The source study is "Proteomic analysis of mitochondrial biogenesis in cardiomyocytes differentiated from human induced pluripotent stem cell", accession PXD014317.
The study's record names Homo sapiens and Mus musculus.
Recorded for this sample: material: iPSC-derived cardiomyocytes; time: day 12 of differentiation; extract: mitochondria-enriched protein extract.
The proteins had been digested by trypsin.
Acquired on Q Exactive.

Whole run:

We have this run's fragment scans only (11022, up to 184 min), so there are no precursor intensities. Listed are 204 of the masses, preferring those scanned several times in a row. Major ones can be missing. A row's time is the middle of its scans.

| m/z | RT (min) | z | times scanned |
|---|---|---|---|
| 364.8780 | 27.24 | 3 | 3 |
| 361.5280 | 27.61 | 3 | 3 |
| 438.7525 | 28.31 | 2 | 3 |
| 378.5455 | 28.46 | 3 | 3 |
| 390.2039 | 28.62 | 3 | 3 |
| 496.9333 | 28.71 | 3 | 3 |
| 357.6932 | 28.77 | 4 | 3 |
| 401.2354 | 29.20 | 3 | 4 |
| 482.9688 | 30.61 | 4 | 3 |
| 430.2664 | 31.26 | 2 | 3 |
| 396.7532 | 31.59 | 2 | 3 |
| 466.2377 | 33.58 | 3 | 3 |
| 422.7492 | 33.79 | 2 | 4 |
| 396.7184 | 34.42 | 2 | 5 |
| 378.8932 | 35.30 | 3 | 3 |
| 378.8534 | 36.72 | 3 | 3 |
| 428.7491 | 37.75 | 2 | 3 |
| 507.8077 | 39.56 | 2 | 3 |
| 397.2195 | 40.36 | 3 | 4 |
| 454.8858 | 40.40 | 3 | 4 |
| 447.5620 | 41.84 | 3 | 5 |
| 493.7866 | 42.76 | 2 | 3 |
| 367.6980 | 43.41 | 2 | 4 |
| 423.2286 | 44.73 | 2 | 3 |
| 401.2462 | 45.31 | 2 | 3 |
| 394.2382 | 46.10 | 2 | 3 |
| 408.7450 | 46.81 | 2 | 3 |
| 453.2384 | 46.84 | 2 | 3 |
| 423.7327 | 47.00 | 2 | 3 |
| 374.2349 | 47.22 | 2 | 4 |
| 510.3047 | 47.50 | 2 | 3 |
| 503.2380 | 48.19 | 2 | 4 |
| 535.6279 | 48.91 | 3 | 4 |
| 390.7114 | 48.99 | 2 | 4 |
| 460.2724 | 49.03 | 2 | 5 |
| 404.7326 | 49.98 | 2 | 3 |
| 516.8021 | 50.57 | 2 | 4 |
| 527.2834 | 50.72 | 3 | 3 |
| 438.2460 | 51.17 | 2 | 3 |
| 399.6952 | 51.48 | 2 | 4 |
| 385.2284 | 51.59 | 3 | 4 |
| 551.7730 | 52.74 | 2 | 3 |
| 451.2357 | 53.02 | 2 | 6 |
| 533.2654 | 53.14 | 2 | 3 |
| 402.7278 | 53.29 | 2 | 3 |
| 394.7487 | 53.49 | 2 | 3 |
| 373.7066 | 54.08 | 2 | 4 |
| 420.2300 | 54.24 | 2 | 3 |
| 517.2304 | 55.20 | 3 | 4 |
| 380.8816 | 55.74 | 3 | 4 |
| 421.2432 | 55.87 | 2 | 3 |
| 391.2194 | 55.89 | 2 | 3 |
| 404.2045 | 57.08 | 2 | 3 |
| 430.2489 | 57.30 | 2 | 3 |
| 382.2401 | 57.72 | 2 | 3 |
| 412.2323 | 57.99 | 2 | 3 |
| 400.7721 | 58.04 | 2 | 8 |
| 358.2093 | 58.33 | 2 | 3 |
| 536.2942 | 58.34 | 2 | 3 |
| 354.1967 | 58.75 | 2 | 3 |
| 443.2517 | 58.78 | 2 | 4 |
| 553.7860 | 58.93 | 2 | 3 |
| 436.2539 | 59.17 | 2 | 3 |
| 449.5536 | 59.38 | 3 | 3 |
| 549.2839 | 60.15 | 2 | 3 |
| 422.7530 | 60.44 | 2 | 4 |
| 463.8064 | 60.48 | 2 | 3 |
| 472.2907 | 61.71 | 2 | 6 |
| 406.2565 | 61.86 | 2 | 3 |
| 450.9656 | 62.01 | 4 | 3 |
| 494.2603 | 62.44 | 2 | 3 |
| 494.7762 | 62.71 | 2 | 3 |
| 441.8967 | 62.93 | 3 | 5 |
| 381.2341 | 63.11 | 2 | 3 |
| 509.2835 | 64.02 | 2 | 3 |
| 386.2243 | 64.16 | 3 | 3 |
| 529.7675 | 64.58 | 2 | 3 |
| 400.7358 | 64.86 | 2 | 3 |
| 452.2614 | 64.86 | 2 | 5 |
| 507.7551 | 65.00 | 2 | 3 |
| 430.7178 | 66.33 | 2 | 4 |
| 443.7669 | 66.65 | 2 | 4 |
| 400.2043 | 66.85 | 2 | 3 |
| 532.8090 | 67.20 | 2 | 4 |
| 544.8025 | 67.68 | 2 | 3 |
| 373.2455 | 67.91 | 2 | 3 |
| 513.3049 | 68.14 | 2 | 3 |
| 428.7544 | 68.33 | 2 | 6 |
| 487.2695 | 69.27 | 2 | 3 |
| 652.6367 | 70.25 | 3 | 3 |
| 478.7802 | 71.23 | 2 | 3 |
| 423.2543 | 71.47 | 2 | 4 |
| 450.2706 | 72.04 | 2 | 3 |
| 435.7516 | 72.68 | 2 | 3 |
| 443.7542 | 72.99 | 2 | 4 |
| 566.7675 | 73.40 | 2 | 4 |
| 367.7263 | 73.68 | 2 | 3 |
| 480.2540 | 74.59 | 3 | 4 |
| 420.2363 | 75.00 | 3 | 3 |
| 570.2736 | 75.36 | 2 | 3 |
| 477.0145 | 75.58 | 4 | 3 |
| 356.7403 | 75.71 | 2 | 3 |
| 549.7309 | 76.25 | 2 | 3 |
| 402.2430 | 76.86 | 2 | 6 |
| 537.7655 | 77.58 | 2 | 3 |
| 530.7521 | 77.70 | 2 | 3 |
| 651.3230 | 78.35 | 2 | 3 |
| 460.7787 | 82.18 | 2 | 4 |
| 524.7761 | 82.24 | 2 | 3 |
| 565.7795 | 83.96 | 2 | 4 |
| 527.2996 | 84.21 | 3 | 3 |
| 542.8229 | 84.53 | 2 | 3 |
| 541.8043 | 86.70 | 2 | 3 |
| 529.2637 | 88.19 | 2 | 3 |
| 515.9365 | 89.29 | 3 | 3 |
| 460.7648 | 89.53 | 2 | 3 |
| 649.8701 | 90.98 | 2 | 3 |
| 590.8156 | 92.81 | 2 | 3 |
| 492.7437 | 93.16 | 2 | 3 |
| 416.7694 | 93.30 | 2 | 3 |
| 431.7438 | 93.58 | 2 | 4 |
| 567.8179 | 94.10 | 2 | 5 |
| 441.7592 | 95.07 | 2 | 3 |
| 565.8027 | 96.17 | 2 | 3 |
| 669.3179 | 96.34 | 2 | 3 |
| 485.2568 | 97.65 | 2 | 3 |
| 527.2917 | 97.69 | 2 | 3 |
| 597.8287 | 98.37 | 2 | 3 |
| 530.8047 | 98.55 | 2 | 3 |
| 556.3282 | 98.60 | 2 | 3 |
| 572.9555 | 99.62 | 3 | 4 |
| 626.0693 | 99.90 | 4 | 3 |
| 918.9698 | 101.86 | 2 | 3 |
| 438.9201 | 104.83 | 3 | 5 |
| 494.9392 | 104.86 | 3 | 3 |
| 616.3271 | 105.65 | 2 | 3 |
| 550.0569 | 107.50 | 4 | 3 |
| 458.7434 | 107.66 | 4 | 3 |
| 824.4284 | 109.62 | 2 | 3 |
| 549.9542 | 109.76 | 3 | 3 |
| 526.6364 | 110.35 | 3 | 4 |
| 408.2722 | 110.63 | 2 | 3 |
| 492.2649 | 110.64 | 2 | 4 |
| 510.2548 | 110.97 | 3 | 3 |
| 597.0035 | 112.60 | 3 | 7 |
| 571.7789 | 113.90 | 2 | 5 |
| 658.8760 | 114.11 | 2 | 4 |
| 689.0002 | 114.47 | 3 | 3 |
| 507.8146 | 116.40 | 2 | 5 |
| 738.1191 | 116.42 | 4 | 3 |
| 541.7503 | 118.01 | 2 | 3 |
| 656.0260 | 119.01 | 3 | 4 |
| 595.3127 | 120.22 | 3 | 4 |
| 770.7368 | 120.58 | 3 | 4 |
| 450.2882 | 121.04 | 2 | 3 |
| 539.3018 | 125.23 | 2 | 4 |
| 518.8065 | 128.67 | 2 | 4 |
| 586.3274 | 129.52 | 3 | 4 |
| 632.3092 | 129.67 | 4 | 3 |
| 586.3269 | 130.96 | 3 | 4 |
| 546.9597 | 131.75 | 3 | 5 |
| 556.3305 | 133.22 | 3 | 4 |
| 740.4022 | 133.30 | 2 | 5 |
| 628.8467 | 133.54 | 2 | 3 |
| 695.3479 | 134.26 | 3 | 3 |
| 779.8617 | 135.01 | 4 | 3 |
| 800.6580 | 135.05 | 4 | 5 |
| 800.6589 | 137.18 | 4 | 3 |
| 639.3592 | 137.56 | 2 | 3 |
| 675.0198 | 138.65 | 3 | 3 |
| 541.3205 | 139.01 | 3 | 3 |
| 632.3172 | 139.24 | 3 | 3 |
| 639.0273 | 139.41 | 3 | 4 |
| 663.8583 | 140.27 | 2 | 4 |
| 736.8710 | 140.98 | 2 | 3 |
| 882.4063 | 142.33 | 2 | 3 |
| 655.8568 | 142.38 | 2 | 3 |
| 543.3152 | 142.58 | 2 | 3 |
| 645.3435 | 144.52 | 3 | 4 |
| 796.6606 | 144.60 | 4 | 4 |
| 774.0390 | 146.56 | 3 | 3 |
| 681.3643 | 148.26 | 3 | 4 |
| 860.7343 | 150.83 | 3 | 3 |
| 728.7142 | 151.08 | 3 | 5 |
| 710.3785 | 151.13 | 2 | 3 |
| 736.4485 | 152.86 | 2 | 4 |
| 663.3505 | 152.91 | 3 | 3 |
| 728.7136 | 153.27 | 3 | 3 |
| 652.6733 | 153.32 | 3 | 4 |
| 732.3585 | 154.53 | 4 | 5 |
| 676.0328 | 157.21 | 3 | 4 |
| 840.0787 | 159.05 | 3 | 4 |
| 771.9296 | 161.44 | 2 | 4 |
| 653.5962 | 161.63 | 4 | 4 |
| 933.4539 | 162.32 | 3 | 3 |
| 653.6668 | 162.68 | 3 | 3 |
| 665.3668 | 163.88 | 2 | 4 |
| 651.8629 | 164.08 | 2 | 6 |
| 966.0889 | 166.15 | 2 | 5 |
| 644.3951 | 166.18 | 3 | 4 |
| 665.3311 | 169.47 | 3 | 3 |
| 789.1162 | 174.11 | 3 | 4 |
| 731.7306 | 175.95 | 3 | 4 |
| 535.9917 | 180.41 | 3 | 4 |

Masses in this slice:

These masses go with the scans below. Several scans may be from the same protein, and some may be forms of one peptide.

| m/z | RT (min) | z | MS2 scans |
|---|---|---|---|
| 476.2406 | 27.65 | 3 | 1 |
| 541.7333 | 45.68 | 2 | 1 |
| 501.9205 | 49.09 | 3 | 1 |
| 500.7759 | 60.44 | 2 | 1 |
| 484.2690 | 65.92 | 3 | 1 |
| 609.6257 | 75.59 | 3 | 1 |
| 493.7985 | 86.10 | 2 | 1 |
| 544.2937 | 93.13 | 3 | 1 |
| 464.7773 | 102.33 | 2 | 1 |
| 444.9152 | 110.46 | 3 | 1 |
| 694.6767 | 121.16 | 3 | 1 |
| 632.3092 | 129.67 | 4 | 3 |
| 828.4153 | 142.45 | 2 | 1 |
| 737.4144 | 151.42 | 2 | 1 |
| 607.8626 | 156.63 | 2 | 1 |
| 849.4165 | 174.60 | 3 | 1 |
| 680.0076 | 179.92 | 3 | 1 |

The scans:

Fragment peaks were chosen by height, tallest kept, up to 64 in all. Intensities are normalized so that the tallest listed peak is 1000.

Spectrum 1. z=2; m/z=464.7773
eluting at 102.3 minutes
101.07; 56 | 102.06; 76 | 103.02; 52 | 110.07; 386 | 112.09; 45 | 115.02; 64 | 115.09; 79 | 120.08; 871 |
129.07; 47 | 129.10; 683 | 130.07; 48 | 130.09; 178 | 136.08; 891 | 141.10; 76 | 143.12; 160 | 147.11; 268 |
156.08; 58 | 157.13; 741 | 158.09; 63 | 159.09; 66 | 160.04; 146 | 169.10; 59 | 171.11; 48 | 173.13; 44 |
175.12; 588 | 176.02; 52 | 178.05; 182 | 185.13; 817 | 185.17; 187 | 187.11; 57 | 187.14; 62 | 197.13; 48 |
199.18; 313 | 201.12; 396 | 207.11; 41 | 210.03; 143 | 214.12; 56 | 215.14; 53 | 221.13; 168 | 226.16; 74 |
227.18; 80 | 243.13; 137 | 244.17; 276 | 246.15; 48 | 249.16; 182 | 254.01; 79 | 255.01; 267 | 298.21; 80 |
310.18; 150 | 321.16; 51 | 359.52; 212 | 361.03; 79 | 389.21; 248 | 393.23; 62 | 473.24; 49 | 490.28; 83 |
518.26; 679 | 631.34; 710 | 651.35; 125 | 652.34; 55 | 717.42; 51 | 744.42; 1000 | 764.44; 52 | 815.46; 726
Peptide candidates:
  LALLEE(me)AR (prob. 45%)
  IALLEE(me)AR (prob. 45%)
Fragment ions, taking the likeliest candidate: 102.06 (imm. E), 112.09 (imm. R-NH3), 157.13 (a2), 158.09 (y1-NH3), 175.12 (y1), 185.13 (b2), 199.18 (internal LL-CO), 215.14 (internal LE-CO), 227.18 (internal LL), 243.13 (internal LE), 246.15 (y2), 298.21 (b3), 389.21 (y3), 518.26 (y4), 631.34 (y5), 744.42 (y6), 815.46 (y7)

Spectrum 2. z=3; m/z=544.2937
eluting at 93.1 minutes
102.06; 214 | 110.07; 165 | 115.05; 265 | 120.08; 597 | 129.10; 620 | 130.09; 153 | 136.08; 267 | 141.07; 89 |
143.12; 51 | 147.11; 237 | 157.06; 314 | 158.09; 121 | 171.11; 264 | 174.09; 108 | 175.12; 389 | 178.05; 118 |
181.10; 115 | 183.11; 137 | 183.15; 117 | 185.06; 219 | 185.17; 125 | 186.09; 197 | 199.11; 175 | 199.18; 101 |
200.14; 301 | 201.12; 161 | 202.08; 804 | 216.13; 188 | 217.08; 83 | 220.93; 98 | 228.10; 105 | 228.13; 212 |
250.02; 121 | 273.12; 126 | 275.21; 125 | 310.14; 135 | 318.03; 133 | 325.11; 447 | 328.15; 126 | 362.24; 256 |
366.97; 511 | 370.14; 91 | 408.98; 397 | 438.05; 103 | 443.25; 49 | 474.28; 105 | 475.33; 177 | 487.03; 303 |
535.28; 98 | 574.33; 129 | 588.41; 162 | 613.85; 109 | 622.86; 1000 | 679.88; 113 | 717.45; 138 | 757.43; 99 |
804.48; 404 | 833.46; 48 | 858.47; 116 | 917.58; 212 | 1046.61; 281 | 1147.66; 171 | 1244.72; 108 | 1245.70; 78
Peptide candidates:
  ANSNPFEVKVNRQK (prob. 90%)
Fragment ions: 102.06 (imm. E), 120.08 (imm. F), 129.10 (y1-H2O), 130.09 (y1-NH3), 147.11 (y1), 158.09 (a2), 186.09 (b2), 273.12 (b3), 370.14 (b4-NH3), 574.33 (y9 2+), 613.85 (y10-H2O 2+), 622.86 (y10 2+), 679.88 (y11 2+), 1147.66 (y9), 1244.72 (y10)

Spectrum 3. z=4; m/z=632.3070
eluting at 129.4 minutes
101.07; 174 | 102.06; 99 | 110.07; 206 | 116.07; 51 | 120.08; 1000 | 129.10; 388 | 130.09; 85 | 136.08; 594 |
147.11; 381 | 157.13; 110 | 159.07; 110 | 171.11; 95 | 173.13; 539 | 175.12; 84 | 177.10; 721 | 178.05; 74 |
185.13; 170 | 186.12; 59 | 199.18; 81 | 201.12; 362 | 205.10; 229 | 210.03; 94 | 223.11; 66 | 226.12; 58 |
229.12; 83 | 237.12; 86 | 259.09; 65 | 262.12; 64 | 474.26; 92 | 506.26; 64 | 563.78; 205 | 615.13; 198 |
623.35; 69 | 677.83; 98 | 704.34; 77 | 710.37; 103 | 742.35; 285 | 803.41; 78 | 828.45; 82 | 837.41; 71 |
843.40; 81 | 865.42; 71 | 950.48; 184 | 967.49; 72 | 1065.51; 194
Peptide candidates:
  GFGFVTYATVEEVDAAM(ox)NARPHK (prob. 90%)
Fragment ions: 102.06 (imm. E), 110.07 (imm. H), 120.08 (imm. F), 129.10 (y1-H2O), 130.09 (y1-NH3), 136.08 (imm. Y), 147.11 (y1), 173.13 (internal VT-CO), 177.10 (a2), 201.12 (internal VT), 205.10 (b2), 229.12 (internal VE), 259.09 (internal EE), 262.12 (b3), 474.26 (y9-CH4SO 2+), 506.26 (y9 2+), 563.78 (y10 2+), 677.83 (y12 2+), 742.35 (y13 2+), 843.40 (b8)

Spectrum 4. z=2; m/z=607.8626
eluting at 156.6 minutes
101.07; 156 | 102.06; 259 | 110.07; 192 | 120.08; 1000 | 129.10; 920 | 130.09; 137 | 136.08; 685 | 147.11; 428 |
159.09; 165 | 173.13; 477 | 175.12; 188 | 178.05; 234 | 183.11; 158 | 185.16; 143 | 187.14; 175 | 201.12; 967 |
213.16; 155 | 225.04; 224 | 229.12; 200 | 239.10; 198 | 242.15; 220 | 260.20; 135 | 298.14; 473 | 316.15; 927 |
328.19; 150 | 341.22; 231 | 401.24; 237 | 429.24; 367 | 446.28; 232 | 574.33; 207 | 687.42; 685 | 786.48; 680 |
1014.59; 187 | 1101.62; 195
Peptide candidates:
  LSDIVIQWLK (prob. 99%)
Fragment ions: 101.07 (imm. Q), 129.10 (y1-H2O), 130.09 (y1-NH3), 147.11 (y1), 159.09 (imm. W), 173.13 (a2), 183.11 (b2-H2O), 185.16 (internal IV-CO), 201.12 (b2), 213.16 (internal IV), 229.12 (internal DI), 242.15 (internal IQ), 260.20 (y2), 298.14 (b3-H2O), 316.15 (b3), 328.19 (internal DIV), 341.22 (internal VIQ), 401.24 (a4), 429.24 (b4), 446.28 (y3), 574.33 (y4), 687.42 (y5), 786.48 (y6), 1014.59 (y8), 1101.62 (y9)

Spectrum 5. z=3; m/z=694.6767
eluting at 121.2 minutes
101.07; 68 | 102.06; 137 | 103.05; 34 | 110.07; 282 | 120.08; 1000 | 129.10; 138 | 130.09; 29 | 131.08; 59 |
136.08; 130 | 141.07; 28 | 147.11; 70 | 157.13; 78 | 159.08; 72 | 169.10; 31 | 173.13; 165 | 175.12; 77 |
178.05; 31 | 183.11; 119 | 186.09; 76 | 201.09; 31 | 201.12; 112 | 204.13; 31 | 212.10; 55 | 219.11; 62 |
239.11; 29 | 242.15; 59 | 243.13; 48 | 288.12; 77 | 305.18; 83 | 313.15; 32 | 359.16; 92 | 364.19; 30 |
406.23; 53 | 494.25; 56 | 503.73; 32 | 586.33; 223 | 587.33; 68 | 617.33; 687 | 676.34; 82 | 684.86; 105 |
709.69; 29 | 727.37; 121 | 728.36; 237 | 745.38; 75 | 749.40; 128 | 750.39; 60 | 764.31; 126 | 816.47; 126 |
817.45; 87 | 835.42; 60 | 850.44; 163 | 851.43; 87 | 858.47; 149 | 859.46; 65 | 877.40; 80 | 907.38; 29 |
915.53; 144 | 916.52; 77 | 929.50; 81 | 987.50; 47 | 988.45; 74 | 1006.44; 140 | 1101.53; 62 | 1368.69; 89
Peptide candidates:
  VTTM(ox)DAELEFAIQPNTTGK (prob. 99%)
Fragment ions: 101.07 (imm. Q), 102.06 (imm. E), 120.08 (imm. F), 129.10 (y1-H2O), 130.09 (y1-NH3), 131.08 (internal TG-CO), 141.07 (internal TG-H2O), 147.11 (y1), 159.08 (internal TG), 173.13 (a2), 183.11 (b2-H2O), 201.09 (internal AE), 201.12 (b2), 204.13 (y2), 212.10 (internal PN), 219.11 (internal FA), 242.15 (internal IQ), 243.13 (internal EL), 305.18 (y3), 313.15 (internal PNT), 364.19 (y7-H2O 2+), 406.23 (y4), 617.33 (y6), 727.37 (y7-H2O), 728.36 (y7-NH3), 745.38 (y7), 764.31 (b7), 858.47 (y8), 877.40 (b8), 929.50 (y9), 1006.44 (b9)

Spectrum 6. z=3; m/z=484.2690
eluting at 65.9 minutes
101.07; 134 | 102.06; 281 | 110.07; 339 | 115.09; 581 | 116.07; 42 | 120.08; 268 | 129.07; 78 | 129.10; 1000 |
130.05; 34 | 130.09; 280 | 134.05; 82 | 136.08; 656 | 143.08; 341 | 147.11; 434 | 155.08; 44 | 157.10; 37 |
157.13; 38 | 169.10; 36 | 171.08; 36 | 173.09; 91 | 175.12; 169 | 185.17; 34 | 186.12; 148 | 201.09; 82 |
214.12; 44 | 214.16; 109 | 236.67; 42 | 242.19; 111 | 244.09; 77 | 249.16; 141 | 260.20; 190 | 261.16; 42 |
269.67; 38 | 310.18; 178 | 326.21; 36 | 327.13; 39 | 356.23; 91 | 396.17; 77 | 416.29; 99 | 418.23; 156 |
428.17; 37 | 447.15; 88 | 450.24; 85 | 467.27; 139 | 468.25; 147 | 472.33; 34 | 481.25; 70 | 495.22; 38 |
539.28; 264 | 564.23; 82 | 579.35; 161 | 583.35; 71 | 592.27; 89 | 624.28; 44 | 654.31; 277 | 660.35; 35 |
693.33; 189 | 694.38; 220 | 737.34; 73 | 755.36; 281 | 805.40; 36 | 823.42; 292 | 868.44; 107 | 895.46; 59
Peptide candidates:
  LKNVQLTDAGTYK (prob. 99%)
Fragment ions: 101.07 (imm. Q), 129.10 (y1-H2O), 130.09 (y1-NH3), 136.08 (imm. Y), 147.11 (y1), 242.19 (b2), 244.09 (internal DAG), 310.18 (y2), 356.23 (b3), 450.24 (y4-H2O), 468.25 (y4), 539.28 (y5), 583.35 (b5), 654.31 (y6), 660.35 (y12-H2O 2+), 737.34 (y7-H2O), 755.36 (y7), 868.44 (y8)

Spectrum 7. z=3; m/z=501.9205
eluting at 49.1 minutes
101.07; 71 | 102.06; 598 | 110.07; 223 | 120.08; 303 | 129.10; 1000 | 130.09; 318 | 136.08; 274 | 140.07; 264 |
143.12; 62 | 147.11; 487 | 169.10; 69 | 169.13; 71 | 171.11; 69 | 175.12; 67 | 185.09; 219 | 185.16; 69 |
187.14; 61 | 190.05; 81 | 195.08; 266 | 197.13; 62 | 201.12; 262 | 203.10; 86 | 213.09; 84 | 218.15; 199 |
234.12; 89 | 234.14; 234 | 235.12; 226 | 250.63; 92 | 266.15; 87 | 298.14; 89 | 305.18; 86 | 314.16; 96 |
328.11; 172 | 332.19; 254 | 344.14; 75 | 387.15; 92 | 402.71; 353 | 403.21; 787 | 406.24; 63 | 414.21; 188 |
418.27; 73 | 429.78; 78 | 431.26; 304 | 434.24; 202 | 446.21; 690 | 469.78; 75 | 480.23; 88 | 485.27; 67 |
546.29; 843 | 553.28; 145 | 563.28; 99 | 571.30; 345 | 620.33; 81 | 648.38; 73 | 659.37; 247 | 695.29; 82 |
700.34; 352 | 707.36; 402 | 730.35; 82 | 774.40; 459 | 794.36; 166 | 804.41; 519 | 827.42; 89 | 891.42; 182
Peptide candidates:
  HPPAPAEPSSDLASK (prob. 99%)
Fragment ions: 102.06 (imm. E), 110.07 (imm. H), 129.10 (y1-H2O), 130.09 (y1-NH3), 147.11 (y1), 201.12 (y4-NH3 2+), 234.14 (y2), 235.12 (b2), 250.63 (b5 2+), 266.15 (internal PPA), 298.14 (internal PAE), 305.18 (y3), 314.16 (b3-H2O), 387.15 (internal PSSD), 402.71 (y8 2+), 403.21 (b4), 418.27 (y4), 434.24 (internal PPAPA), 563.28 (internal PPAPAE), 571.30 (b6), 620.33 (y6), 700.34 (b7), 707.36 (y7), 804.41 (y8)

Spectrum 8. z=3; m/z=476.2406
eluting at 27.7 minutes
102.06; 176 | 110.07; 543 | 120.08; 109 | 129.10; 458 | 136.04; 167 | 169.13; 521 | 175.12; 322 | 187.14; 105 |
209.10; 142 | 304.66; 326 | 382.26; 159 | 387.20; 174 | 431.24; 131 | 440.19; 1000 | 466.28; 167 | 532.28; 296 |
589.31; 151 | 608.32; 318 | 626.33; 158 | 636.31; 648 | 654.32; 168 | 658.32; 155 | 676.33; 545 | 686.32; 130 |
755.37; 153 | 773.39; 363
Peptide candidates:
  EDGRPVPSGTQQR (prob. 99%)
Fragment ions: 102.06 (a1), 175.12 (y1), 387.20 (y7 2+), 431.24 (y3), 440.19 (b4-H2O), 532.28 (y4), 589.31 (y5), 626.33 (a6), 636.31 (b6-H2O), 654.32 (b6), 658.32 (y6-H2O), 676.33 (y6), 755.37 (y7-H2O), 773.39 (y7)

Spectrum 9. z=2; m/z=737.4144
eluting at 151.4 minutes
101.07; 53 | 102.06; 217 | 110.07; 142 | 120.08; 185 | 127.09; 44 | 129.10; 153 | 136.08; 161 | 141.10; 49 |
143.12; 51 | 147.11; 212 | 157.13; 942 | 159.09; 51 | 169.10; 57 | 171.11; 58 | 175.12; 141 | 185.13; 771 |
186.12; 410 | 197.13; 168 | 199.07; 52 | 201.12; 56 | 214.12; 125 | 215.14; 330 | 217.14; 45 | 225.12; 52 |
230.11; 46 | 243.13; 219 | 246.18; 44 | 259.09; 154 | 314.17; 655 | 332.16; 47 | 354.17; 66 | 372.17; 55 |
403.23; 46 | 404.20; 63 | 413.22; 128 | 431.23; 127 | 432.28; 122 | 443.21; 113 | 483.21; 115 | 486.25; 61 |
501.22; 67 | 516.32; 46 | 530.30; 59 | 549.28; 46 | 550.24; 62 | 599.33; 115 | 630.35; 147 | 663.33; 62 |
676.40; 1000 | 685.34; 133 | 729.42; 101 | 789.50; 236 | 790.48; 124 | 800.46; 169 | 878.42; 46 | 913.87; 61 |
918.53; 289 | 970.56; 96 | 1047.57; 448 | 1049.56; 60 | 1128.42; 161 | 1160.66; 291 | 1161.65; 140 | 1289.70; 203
Peptide candidates:
  IAELESLTSRQVK (prob. 90%)
Fragment ions: 101.07 (imm. Q), 102.06 (imm. E), 129.10 (y1-H2O), 147.11 (y1), 157.13 (a2), 185.13 (b2), 246.18 (y2), 314.17 (b3), 354.17 (internal ELE-H2O), 372.17 (internal ELE), 443.21 (internal AELE), 918.53 (y8), 1047.57 (y9), 1160.66 (y10), 1289.70 (y11)

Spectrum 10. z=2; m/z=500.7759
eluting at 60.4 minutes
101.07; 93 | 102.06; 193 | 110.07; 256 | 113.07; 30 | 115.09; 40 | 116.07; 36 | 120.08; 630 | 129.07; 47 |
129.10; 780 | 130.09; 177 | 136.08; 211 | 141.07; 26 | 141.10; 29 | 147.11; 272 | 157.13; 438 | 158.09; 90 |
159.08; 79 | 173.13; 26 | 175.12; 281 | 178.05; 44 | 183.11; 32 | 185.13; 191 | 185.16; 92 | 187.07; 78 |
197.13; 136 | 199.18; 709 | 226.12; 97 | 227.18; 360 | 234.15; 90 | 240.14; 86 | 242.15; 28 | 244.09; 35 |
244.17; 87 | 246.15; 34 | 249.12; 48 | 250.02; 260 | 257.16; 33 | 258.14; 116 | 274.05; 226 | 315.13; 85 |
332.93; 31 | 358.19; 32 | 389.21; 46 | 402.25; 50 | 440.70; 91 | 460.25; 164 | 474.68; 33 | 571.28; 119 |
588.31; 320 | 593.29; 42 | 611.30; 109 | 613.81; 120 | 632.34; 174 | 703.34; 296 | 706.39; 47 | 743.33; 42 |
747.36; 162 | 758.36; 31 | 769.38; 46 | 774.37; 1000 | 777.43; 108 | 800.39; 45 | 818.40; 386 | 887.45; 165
Peptide candidates:
  LLADQAE(me)AR (prob. 90%)
Fragment ions: 101.07 (imm. Q), 158.09 (y1-NH3), 175.12 (y1), 199.18 (a2), 227.18 (b2), 246.15 (y2), 315.13 (internal ADQ), 389.21 (y3), 460.25 (y4), 571.28 (y5-NH3), 588.31 (y5), 703.34 (y6), 774.37 (y7), 887.45 (y8)

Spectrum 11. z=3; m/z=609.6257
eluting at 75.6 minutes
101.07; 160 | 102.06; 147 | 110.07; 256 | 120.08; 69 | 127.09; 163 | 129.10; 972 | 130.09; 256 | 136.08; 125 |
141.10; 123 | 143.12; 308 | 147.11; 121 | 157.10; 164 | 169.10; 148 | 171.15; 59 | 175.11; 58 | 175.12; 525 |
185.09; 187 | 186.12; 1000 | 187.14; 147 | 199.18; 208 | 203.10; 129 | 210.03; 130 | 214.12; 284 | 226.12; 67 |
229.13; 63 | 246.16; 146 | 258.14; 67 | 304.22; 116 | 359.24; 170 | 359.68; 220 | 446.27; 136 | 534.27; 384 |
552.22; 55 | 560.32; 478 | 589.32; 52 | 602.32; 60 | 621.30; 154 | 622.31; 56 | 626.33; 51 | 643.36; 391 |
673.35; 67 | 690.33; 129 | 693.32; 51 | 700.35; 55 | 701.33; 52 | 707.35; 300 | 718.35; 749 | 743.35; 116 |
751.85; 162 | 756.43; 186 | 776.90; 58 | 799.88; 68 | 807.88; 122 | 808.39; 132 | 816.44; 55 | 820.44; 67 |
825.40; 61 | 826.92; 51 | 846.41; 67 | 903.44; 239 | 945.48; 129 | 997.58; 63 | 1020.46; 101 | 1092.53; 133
Peptide candidates:
  NVLGHM(ox)QQGGAPSPFDR (prob. 90%)
Fragment ions: 101.07 (imm. Q), 110.07 (imm. H), 120.08 (imm. F), 175.12 (y1), 186.12 (a2), 214.12 (b2), 226.12 (internal GAP), 359.68 (y6 2+), 534.27 (y4), 621.30 (y5), 700.35 (y6-H2O), 701.33 (y6-NH3), 718.35 (y6), 846.41 (y8), 903.44 (y9), 1020.46 (b10-H2O)

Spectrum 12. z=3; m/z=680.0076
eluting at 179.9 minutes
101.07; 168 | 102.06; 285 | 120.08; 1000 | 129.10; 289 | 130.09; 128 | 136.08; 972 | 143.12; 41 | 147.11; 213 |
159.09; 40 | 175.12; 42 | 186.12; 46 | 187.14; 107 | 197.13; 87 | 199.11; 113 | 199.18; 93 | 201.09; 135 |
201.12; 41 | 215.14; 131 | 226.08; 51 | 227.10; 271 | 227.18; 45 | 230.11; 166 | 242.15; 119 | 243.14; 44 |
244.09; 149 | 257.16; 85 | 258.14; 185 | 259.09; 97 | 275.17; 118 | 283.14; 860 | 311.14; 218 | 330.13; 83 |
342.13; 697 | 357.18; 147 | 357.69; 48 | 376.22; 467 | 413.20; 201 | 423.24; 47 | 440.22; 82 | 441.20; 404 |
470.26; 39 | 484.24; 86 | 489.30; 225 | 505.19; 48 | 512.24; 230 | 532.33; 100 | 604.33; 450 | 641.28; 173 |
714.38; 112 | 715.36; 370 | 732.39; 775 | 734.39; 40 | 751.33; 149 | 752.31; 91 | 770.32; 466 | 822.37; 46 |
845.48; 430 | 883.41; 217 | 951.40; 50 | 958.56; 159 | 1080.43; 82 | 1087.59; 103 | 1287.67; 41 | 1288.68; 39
Peptide candidates:
  FYPEDVAEELIQDITQK (prob. 99%)
Fragment ions: 101.07 (imm. Q), 102.06 (imm. E), 120.08 (imm. F), 129.10 (y1-H2O), 130.09 (y1-NH3), 136.08 (imm. Y), 147.11 (y1), 187.14 (internal IT-CO), 197.13 (internal IT-H2O), 199.11 (internal PE-CO), 199.18 (internal LI-CO), 201.09 (internal AE), 215.14 (internal IT), 227.10 (internal PE), 227.18 (internal LI), 230.11 (internal TQ), 242.15 (internal IQ), 243.14 (internal EL), 244.09 (internal QD), 257.16 (y2-H2O), 258.14 (y2-NH3), 259.09 (internal EE), 275.17 (y2), 283.14 (a2), 311.14 (b2), 330.13 (internal AEE), 342.13 (internal PED), 357.18 (internal IQD), 357.69 (y6-H2O 2+), 376.22 (y3), 423.24 (y7 2+), 441.20 (internal PEDV), 470.26 (internal LIQD), 489.30 (y4), 505.19 (internal YPED), 512.24 (internal PEDVA), 604.33 (y5), 641.28 (internal PEDVAE), 714.38 (y6-H2O), 715.36 (y6-NH3), 732.39 (y6), 751.33 (b6), 822.37 (b7), 845.48 (y7), 958.56 (y8), 1087.59 (y9), 1287.67 (y11)

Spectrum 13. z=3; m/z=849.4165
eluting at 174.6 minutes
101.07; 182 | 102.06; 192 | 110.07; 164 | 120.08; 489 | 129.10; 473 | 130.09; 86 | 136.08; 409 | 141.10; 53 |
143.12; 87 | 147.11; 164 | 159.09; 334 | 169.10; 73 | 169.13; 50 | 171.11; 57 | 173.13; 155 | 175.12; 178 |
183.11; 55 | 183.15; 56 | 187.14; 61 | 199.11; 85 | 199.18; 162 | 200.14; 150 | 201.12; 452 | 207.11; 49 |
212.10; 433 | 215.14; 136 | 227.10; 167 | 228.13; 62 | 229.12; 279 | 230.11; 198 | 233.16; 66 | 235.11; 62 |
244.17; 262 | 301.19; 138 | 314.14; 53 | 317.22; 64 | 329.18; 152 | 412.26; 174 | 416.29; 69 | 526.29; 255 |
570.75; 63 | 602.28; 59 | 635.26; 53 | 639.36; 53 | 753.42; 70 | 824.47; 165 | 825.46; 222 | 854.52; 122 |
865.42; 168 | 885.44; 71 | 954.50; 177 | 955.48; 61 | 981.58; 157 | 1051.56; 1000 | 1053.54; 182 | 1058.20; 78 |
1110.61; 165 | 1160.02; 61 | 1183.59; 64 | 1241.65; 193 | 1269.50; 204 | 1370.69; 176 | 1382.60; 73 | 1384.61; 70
Peptide candidates:
  RVFIM(ox)DSC(cam)DELIPEYLNFIR (prob. 90%)
Fragment ions: 102.06 (imm. E), 120.08 (b2-NH3 2+), 136.08 (imm. Y), 175.12 (y1), 526.29 (y8 2+), 570.75 (b9 2+), 635.26 (b10 2+), 639.36 (y10 2+), 825.46 (y6), 865.42 (b7), 954.50 (y7), 1051.56 (y8), 1269.50 (b10), 1382.60 (b11)

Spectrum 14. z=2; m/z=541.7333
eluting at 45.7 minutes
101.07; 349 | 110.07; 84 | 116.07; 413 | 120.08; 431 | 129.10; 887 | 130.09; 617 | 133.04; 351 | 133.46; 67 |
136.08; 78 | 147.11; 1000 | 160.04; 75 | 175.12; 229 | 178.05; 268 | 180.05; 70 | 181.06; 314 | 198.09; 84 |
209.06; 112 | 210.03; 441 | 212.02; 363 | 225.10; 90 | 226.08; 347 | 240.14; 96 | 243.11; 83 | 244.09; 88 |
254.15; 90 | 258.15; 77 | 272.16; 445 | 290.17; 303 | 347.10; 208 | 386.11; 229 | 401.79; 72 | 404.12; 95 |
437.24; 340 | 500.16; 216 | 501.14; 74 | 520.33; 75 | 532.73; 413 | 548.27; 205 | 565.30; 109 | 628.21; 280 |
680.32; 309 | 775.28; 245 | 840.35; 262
Peptide candidates:
  QNC(cam)DQFE(me)K (prob. 90%)
Fragment ions: 101.07 (a1), 120.08 (imm. F), 129.10 (y1-H2O), 130.09 (y1-NH3), 133.04 (imm. C(cam)), 147.11 (y1), 225.10 (b2-H2O), 226.08 (b2-NH3), 243.11 (b2), 244.09 (internal DQ), 272.16 (y2-H2O), 290.17 (y2), 386.11 (b3-NH3), 404.12 (internal C(cam)DQ), 437.24 (y3), 500.16 (b4-H2O), 501.14 (b4-NH3), 532.73 (precursor-H2O 2+), 548.27 (y4-NH3), 565.30 (y4), 628.21 (b5-H2O), 680.32 (y5), 775.28 (b6-H2O), 840.35 (y6)

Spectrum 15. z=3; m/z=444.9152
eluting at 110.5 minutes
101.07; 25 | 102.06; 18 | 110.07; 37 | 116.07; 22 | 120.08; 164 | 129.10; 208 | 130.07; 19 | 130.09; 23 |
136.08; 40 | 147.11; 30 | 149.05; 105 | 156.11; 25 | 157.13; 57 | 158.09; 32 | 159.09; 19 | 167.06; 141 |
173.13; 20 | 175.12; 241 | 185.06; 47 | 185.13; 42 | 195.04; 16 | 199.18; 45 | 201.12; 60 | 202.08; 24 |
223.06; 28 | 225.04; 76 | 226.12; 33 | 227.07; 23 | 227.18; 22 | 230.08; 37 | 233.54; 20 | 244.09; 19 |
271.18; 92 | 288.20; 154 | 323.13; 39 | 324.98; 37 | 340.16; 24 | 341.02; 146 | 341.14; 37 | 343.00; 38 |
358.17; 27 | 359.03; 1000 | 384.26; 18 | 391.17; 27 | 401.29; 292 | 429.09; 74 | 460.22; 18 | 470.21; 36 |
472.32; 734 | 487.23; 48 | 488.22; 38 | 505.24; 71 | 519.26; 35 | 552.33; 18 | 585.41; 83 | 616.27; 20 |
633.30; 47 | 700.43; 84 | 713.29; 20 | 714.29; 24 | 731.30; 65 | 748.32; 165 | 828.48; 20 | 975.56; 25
Peptide candidates:
  (ac)-M(ox)TELQSALLLR (prob. 80%)
  (ac)-M(ox)TELQSLALLR (prob. 5%)
Fragment ions, taking the likeliest candidate: 101.07 (imm. Q), 102.06 (imm. E), 158.09 (y1-NH3), 175.12 (y1), 271.18 (y2-NH3), 288.20 (y2), 384.26 (y3-NH3), 401.29 (y3), 585.41 (y5), 748.32 (b6)

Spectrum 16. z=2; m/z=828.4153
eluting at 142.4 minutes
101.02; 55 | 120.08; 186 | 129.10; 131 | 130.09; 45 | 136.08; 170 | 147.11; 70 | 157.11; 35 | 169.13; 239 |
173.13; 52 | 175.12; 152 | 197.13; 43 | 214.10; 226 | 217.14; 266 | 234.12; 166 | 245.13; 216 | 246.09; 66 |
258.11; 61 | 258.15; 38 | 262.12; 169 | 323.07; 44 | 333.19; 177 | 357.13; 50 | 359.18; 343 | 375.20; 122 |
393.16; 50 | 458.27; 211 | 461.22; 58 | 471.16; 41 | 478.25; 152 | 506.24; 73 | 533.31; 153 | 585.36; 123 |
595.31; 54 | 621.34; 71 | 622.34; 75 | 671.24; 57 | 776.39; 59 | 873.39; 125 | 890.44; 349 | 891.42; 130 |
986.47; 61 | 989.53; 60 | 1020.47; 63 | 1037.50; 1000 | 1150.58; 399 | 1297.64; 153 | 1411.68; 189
Peptide candidates: no confident match

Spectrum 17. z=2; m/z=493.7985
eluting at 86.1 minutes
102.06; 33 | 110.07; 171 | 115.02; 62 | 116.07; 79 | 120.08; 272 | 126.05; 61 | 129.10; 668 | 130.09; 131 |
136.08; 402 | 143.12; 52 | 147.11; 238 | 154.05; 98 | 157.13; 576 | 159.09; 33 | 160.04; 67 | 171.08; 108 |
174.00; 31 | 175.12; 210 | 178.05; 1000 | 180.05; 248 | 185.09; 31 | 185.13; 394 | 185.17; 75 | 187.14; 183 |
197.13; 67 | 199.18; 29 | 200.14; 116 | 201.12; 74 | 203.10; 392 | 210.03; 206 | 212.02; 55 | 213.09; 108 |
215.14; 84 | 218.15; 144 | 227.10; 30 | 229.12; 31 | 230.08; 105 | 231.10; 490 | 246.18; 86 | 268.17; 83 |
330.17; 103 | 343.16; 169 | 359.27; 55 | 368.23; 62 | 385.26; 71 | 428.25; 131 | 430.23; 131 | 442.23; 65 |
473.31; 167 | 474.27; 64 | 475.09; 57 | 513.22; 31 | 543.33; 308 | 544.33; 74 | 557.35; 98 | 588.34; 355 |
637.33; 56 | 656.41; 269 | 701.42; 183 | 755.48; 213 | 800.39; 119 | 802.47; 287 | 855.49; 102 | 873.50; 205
Peptide candidates:
  LATLGALEAK (prob. 95%)
Fragment ions: 102.06 (imm. E), 129.10 (y1-H2O), 130.09 (y1-NH3), 147.11 (y1), 157.13 (a2), 185.13 (b2), 200.14 (y2-H2O), 201.12 (y2-NH3), 218.15 (y2), 268.17 (b3-H2O), 330.17 (y3-NH3), 428.25 (y9-H2O 2+), 588.34 (y6), 701.42 (y7), 802.47 (y8), 855.49 (y9-H2O), 873.50 (y9)

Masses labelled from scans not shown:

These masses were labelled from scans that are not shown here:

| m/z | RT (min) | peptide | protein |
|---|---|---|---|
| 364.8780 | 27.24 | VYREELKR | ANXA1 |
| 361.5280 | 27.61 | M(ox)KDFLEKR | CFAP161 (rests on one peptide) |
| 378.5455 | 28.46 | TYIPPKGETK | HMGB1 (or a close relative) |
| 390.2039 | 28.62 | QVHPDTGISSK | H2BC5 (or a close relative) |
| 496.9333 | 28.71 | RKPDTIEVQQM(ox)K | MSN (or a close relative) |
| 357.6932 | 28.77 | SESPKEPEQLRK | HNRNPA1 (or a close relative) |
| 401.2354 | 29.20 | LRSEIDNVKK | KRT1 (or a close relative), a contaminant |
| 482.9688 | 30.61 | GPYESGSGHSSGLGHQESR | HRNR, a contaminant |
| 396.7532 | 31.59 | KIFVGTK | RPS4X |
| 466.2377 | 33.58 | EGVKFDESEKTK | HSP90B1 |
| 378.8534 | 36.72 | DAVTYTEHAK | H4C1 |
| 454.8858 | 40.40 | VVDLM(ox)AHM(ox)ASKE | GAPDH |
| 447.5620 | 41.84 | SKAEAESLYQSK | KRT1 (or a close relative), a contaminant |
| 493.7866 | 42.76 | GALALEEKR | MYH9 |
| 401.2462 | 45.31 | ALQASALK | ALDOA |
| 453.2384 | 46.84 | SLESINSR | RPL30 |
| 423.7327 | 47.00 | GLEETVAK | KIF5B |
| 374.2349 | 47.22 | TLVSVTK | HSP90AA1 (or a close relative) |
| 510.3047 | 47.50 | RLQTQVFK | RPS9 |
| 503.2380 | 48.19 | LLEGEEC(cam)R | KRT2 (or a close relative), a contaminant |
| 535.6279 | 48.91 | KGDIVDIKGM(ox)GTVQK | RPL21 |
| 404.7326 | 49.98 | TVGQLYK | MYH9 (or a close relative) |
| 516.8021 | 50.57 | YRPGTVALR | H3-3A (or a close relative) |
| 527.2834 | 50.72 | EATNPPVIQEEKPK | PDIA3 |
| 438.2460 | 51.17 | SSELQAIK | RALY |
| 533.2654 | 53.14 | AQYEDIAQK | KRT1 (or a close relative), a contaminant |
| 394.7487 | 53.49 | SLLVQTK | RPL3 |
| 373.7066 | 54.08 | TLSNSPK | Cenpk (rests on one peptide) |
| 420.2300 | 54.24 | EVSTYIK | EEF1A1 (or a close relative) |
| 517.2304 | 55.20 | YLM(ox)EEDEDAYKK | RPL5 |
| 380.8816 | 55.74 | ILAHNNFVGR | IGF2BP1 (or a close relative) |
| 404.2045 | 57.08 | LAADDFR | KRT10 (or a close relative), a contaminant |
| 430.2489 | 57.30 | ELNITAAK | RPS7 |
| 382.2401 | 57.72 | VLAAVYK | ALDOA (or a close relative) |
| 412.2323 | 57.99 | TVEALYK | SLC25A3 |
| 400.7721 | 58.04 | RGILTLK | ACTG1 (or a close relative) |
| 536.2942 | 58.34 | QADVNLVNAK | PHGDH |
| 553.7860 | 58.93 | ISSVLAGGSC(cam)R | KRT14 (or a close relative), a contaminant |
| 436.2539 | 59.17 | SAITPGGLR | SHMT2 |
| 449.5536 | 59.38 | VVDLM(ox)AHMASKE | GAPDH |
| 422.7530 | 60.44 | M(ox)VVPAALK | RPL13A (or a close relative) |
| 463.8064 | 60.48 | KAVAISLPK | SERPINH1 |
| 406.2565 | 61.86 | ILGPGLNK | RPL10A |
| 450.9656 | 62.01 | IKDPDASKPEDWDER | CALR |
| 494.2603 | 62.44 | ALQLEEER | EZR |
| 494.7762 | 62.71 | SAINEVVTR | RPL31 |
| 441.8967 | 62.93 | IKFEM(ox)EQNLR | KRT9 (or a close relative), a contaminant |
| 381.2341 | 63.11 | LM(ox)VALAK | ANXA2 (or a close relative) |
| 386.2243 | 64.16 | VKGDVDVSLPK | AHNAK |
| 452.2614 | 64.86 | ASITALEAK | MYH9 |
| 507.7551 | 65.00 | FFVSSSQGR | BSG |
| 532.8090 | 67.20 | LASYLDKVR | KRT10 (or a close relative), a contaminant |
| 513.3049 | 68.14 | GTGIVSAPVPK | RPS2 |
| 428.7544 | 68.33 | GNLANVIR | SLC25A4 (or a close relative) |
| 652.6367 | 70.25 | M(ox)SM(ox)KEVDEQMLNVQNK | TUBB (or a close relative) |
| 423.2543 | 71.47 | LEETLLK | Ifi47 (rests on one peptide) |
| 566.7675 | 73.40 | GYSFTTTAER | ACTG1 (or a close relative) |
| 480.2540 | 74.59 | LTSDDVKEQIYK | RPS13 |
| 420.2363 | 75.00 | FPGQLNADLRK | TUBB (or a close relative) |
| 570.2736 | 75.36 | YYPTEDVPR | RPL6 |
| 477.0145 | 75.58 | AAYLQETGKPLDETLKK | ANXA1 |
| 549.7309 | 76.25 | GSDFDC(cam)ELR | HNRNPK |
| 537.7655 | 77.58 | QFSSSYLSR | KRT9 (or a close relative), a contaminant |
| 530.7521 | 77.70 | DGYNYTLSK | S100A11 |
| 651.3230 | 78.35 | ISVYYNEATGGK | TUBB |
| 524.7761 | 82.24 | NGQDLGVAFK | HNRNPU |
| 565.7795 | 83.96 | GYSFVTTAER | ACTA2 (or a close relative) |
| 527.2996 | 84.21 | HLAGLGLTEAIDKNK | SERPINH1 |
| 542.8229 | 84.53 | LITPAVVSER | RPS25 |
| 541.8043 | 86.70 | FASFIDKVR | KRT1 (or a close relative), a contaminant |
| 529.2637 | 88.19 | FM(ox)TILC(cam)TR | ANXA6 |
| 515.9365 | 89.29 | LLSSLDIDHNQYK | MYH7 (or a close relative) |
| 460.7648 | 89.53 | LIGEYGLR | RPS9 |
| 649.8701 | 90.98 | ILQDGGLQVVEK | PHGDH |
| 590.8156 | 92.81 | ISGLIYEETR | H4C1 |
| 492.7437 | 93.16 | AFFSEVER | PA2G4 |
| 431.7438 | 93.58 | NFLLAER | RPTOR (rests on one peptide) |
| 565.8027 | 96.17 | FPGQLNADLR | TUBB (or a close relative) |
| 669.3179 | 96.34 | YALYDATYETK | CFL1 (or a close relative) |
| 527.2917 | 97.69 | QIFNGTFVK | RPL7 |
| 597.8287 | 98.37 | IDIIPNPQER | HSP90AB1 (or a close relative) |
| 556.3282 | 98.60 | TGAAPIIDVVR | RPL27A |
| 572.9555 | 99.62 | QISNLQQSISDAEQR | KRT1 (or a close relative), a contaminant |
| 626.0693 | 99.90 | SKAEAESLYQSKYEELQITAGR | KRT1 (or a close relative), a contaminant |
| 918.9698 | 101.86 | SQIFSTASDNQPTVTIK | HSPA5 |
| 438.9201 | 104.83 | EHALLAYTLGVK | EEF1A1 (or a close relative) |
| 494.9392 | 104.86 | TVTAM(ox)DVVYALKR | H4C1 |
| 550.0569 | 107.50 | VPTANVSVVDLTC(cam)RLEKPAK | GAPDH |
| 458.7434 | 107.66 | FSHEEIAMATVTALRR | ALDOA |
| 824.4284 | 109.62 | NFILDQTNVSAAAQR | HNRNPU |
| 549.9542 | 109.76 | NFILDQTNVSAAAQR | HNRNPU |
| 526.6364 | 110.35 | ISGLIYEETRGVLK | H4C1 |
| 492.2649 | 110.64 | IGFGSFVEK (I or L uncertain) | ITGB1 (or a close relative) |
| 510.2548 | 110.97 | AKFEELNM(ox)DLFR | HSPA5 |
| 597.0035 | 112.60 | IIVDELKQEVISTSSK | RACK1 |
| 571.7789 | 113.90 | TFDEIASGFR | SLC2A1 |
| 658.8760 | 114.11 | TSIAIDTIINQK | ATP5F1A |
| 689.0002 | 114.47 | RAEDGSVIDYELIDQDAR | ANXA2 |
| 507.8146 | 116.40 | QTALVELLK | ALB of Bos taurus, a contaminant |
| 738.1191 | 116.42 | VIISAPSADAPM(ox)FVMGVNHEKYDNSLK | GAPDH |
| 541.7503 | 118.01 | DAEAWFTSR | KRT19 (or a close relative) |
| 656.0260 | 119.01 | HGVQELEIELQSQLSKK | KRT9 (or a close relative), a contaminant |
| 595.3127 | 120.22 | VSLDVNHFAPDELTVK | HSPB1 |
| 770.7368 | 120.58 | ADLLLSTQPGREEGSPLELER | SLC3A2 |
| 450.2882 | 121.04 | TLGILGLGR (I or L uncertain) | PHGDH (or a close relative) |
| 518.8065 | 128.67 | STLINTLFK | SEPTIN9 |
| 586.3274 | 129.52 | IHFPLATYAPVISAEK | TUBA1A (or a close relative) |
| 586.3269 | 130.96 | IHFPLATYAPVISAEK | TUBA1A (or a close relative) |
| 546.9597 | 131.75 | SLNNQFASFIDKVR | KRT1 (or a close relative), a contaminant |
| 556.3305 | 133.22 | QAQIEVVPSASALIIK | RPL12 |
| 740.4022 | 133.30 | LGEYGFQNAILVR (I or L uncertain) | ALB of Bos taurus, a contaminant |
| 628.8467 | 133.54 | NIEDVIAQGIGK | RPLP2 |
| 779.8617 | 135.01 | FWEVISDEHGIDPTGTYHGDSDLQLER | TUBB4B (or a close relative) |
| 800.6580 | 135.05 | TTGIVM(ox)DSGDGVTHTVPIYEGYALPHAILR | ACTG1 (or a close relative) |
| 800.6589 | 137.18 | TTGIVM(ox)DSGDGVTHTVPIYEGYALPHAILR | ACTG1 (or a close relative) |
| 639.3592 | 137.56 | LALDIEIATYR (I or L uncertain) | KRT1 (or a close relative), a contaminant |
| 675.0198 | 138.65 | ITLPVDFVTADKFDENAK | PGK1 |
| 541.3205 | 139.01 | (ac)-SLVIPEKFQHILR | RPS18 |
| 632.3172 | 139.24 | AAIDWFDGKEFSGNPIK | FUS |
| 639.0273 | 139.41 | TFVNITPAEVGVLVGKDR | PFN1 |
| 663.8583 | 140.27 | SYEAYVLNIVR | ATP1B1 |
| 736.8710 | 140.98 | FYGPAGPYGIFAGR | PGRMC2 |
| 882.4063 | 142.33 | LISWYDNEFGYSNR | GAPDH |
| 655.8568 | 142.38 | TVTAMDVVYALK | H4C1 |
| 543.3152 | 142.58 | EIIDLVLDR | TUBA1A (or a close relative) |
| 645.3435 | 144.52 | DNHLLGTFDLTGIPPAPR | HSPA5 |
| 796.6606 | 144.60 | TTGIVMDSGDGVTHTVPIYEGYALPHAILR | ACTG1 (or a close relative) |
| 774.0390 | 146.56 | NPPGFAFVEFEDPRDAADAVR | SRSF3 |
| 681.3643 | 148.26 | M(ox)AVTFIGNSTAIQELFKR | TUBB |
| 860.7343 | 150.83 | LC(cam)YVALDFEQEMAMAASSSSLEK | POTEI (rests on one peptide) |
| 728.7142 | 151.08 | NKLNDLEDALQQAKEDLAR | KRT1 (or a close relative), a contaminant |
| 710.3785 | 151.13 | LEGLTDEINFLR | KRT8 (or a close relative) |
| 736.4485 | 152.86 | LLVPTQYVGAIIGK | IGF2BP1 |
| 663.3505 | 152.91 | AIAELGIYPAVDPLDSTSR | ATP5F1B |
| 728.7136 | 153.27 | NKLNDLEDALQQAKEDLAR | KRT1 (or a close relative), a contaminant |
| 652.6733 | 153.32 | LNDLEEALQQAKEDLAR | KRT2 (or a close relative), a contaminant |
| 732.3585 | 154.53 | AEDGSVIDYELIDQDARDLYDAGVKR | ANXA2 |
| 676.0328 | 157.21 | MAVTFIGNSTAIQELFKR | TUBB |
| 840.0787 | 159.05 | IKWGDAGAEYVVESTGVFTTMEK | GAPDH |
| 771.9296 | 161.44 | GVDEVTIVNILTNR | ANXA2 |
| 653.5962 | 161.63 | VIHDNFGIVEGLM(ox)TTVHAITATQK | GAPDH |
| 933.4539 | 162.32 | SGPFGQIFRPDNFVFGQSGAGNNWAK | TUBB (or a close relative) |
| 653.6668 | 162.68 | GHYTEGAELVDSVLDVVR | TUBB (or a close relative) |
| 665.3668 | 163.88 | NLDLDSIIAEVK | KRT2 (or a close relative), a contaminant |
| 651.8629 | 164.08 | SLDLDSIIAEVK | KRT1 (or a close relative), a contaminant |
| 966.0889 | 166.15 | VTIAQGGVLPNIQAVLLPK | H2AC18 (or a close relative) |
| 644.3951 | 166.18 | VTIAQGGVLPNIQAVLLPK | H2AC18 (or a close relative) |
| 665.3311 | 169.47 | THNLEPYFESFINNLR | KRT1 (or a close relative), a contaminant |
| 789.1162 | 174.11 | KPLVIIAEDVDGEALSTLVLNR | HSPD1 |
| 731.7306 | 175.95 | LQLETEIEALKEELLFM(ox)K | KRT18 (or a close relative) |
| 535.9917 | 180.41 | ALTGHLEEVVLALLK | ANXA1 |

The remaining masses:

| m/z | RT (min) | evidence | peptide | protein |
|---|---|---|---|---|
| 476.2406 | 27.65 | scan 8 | EDGRPVPSGTQQR | HSPG2 |
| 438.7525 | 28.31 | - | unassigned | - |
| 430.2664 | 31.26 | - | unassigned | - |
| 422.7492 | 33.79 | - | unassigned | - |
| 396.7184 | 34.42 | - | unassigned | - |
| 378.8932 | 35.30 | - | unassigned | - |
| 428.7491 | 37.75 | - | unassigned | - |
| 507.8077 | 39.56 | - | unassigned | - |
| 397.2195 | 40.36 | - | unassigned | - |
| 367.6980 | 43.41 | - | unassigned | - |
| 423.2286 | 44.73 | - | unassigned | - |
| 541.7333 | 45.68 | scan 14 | QNC(cam)DQFE(me)K | ALB of Bos taurus, a contaminant |
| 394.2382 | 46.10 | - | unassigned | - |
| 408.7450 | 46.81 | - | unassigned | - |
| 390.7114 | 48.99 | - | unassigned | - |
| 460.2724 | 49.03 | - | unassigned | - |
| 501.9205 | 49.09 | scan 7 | HPPAPAEPSSDLASK | RRBP1 |
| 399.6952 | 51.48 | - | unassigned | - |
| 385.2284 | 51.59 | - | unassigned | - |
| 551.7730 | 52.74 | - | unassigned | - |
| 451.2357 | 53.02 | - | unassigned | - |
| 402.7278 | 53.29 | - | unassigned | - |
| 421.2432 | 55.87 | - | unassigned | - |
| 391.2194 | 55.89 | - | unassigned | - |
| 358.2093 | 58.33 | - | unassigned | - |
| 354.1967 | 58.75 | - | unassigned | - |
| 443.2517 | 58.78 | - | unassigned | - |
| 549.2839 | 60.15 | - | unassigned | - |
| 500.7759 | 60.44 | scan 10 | LLADQAE(me)AR | RPL19 |
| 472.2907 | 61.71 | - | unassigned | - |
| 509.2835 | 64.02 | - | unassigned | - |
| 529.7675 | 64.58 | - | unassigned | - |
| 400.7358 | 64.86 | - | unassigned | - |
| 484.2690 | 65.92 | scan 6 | LKNVQLTDAGTYK | VTCN1 |
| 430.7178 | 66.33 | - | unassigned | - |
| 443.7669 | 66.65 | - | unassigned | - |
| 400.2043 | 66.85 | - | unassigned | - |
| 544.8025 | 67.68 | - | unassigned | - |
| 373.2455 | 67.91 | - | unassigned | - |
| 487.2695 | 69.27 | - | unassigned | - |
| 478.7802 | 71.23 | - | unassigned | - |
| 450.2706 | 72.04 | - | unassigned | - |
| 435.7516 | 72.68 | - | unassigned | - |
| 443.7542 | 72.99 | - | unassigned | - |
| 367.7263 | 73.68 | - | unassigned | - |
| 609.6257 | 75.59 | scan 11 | NVLGHM(ox)QQGGAPSPFDR | PFKP |
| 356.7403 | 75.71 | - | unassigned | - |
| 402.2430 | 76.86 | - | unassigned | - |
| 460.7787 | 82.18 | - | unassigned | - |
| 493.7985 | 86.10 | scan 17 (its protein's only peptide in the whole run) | LATLGALEAK | Entpd5 (rests on one peptide) |
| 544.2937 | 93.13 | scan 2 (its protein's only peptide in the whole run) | ANSNPFEVKVNRQK | NOP14 (rests on one peptide) |
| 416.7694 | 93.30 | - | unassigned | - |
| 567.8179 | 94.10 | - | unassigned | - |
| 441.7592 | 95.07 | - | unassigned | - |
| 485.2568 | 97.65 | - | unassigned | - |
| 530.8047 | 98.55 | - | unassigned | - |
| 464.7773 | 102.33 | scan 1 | LALLEE(me)AR (I or L uncertain) | EZR (or a close relative) |
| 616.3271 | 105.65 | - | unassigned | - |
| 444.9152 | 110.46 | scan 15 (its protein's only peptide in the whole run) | (ac)-M(ox)TELQSALLLR (uncertain) | UBE2G1, if the peptide is right (rests on one peptide) |
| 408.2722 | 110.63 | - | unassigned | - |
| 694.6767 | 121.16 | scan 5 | VTTM(ox)DAELEFAIQPNTTGK | MSN (or a close relative) |
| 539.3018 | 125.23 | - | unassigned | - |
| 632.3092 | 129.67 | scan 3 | GFGFVTYATVEEVDAAM(ox)NARPHK | HNRNPA1 (or a close relative) |
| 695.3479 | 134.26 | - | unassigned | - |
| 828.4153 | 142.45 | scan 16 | unassigned | - |
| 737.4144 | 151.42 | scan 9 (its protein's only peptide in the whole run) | IAELESLTSRQVK | Erc1 (rests on one peptide) |
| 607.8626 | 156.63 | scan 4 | LSDIVIQWLK | VTCN1 |
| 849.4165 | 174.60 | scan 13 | RVFIM(ox)DSC(cam)DELIPEYLNFIR | HSP90AB1 |
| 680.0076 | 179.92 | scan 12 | FYPEDVAEELIQDITQK | EZR |

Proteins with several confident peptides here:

- Scans 1 and 12: 2 peptides of Ezrin (EZR, P15311). These scans cover residues 84-100 and 428-435 of its 586 residues. 1 of the peptides could also come from a close relative.
- Scans 4 and 6: 2 peptides of V-set domain-containing T-cell activation inhibitor 1 (VTCN1, Q7Z7D3). These scans cover residues 64-73 and 117-129 of its 282 residues.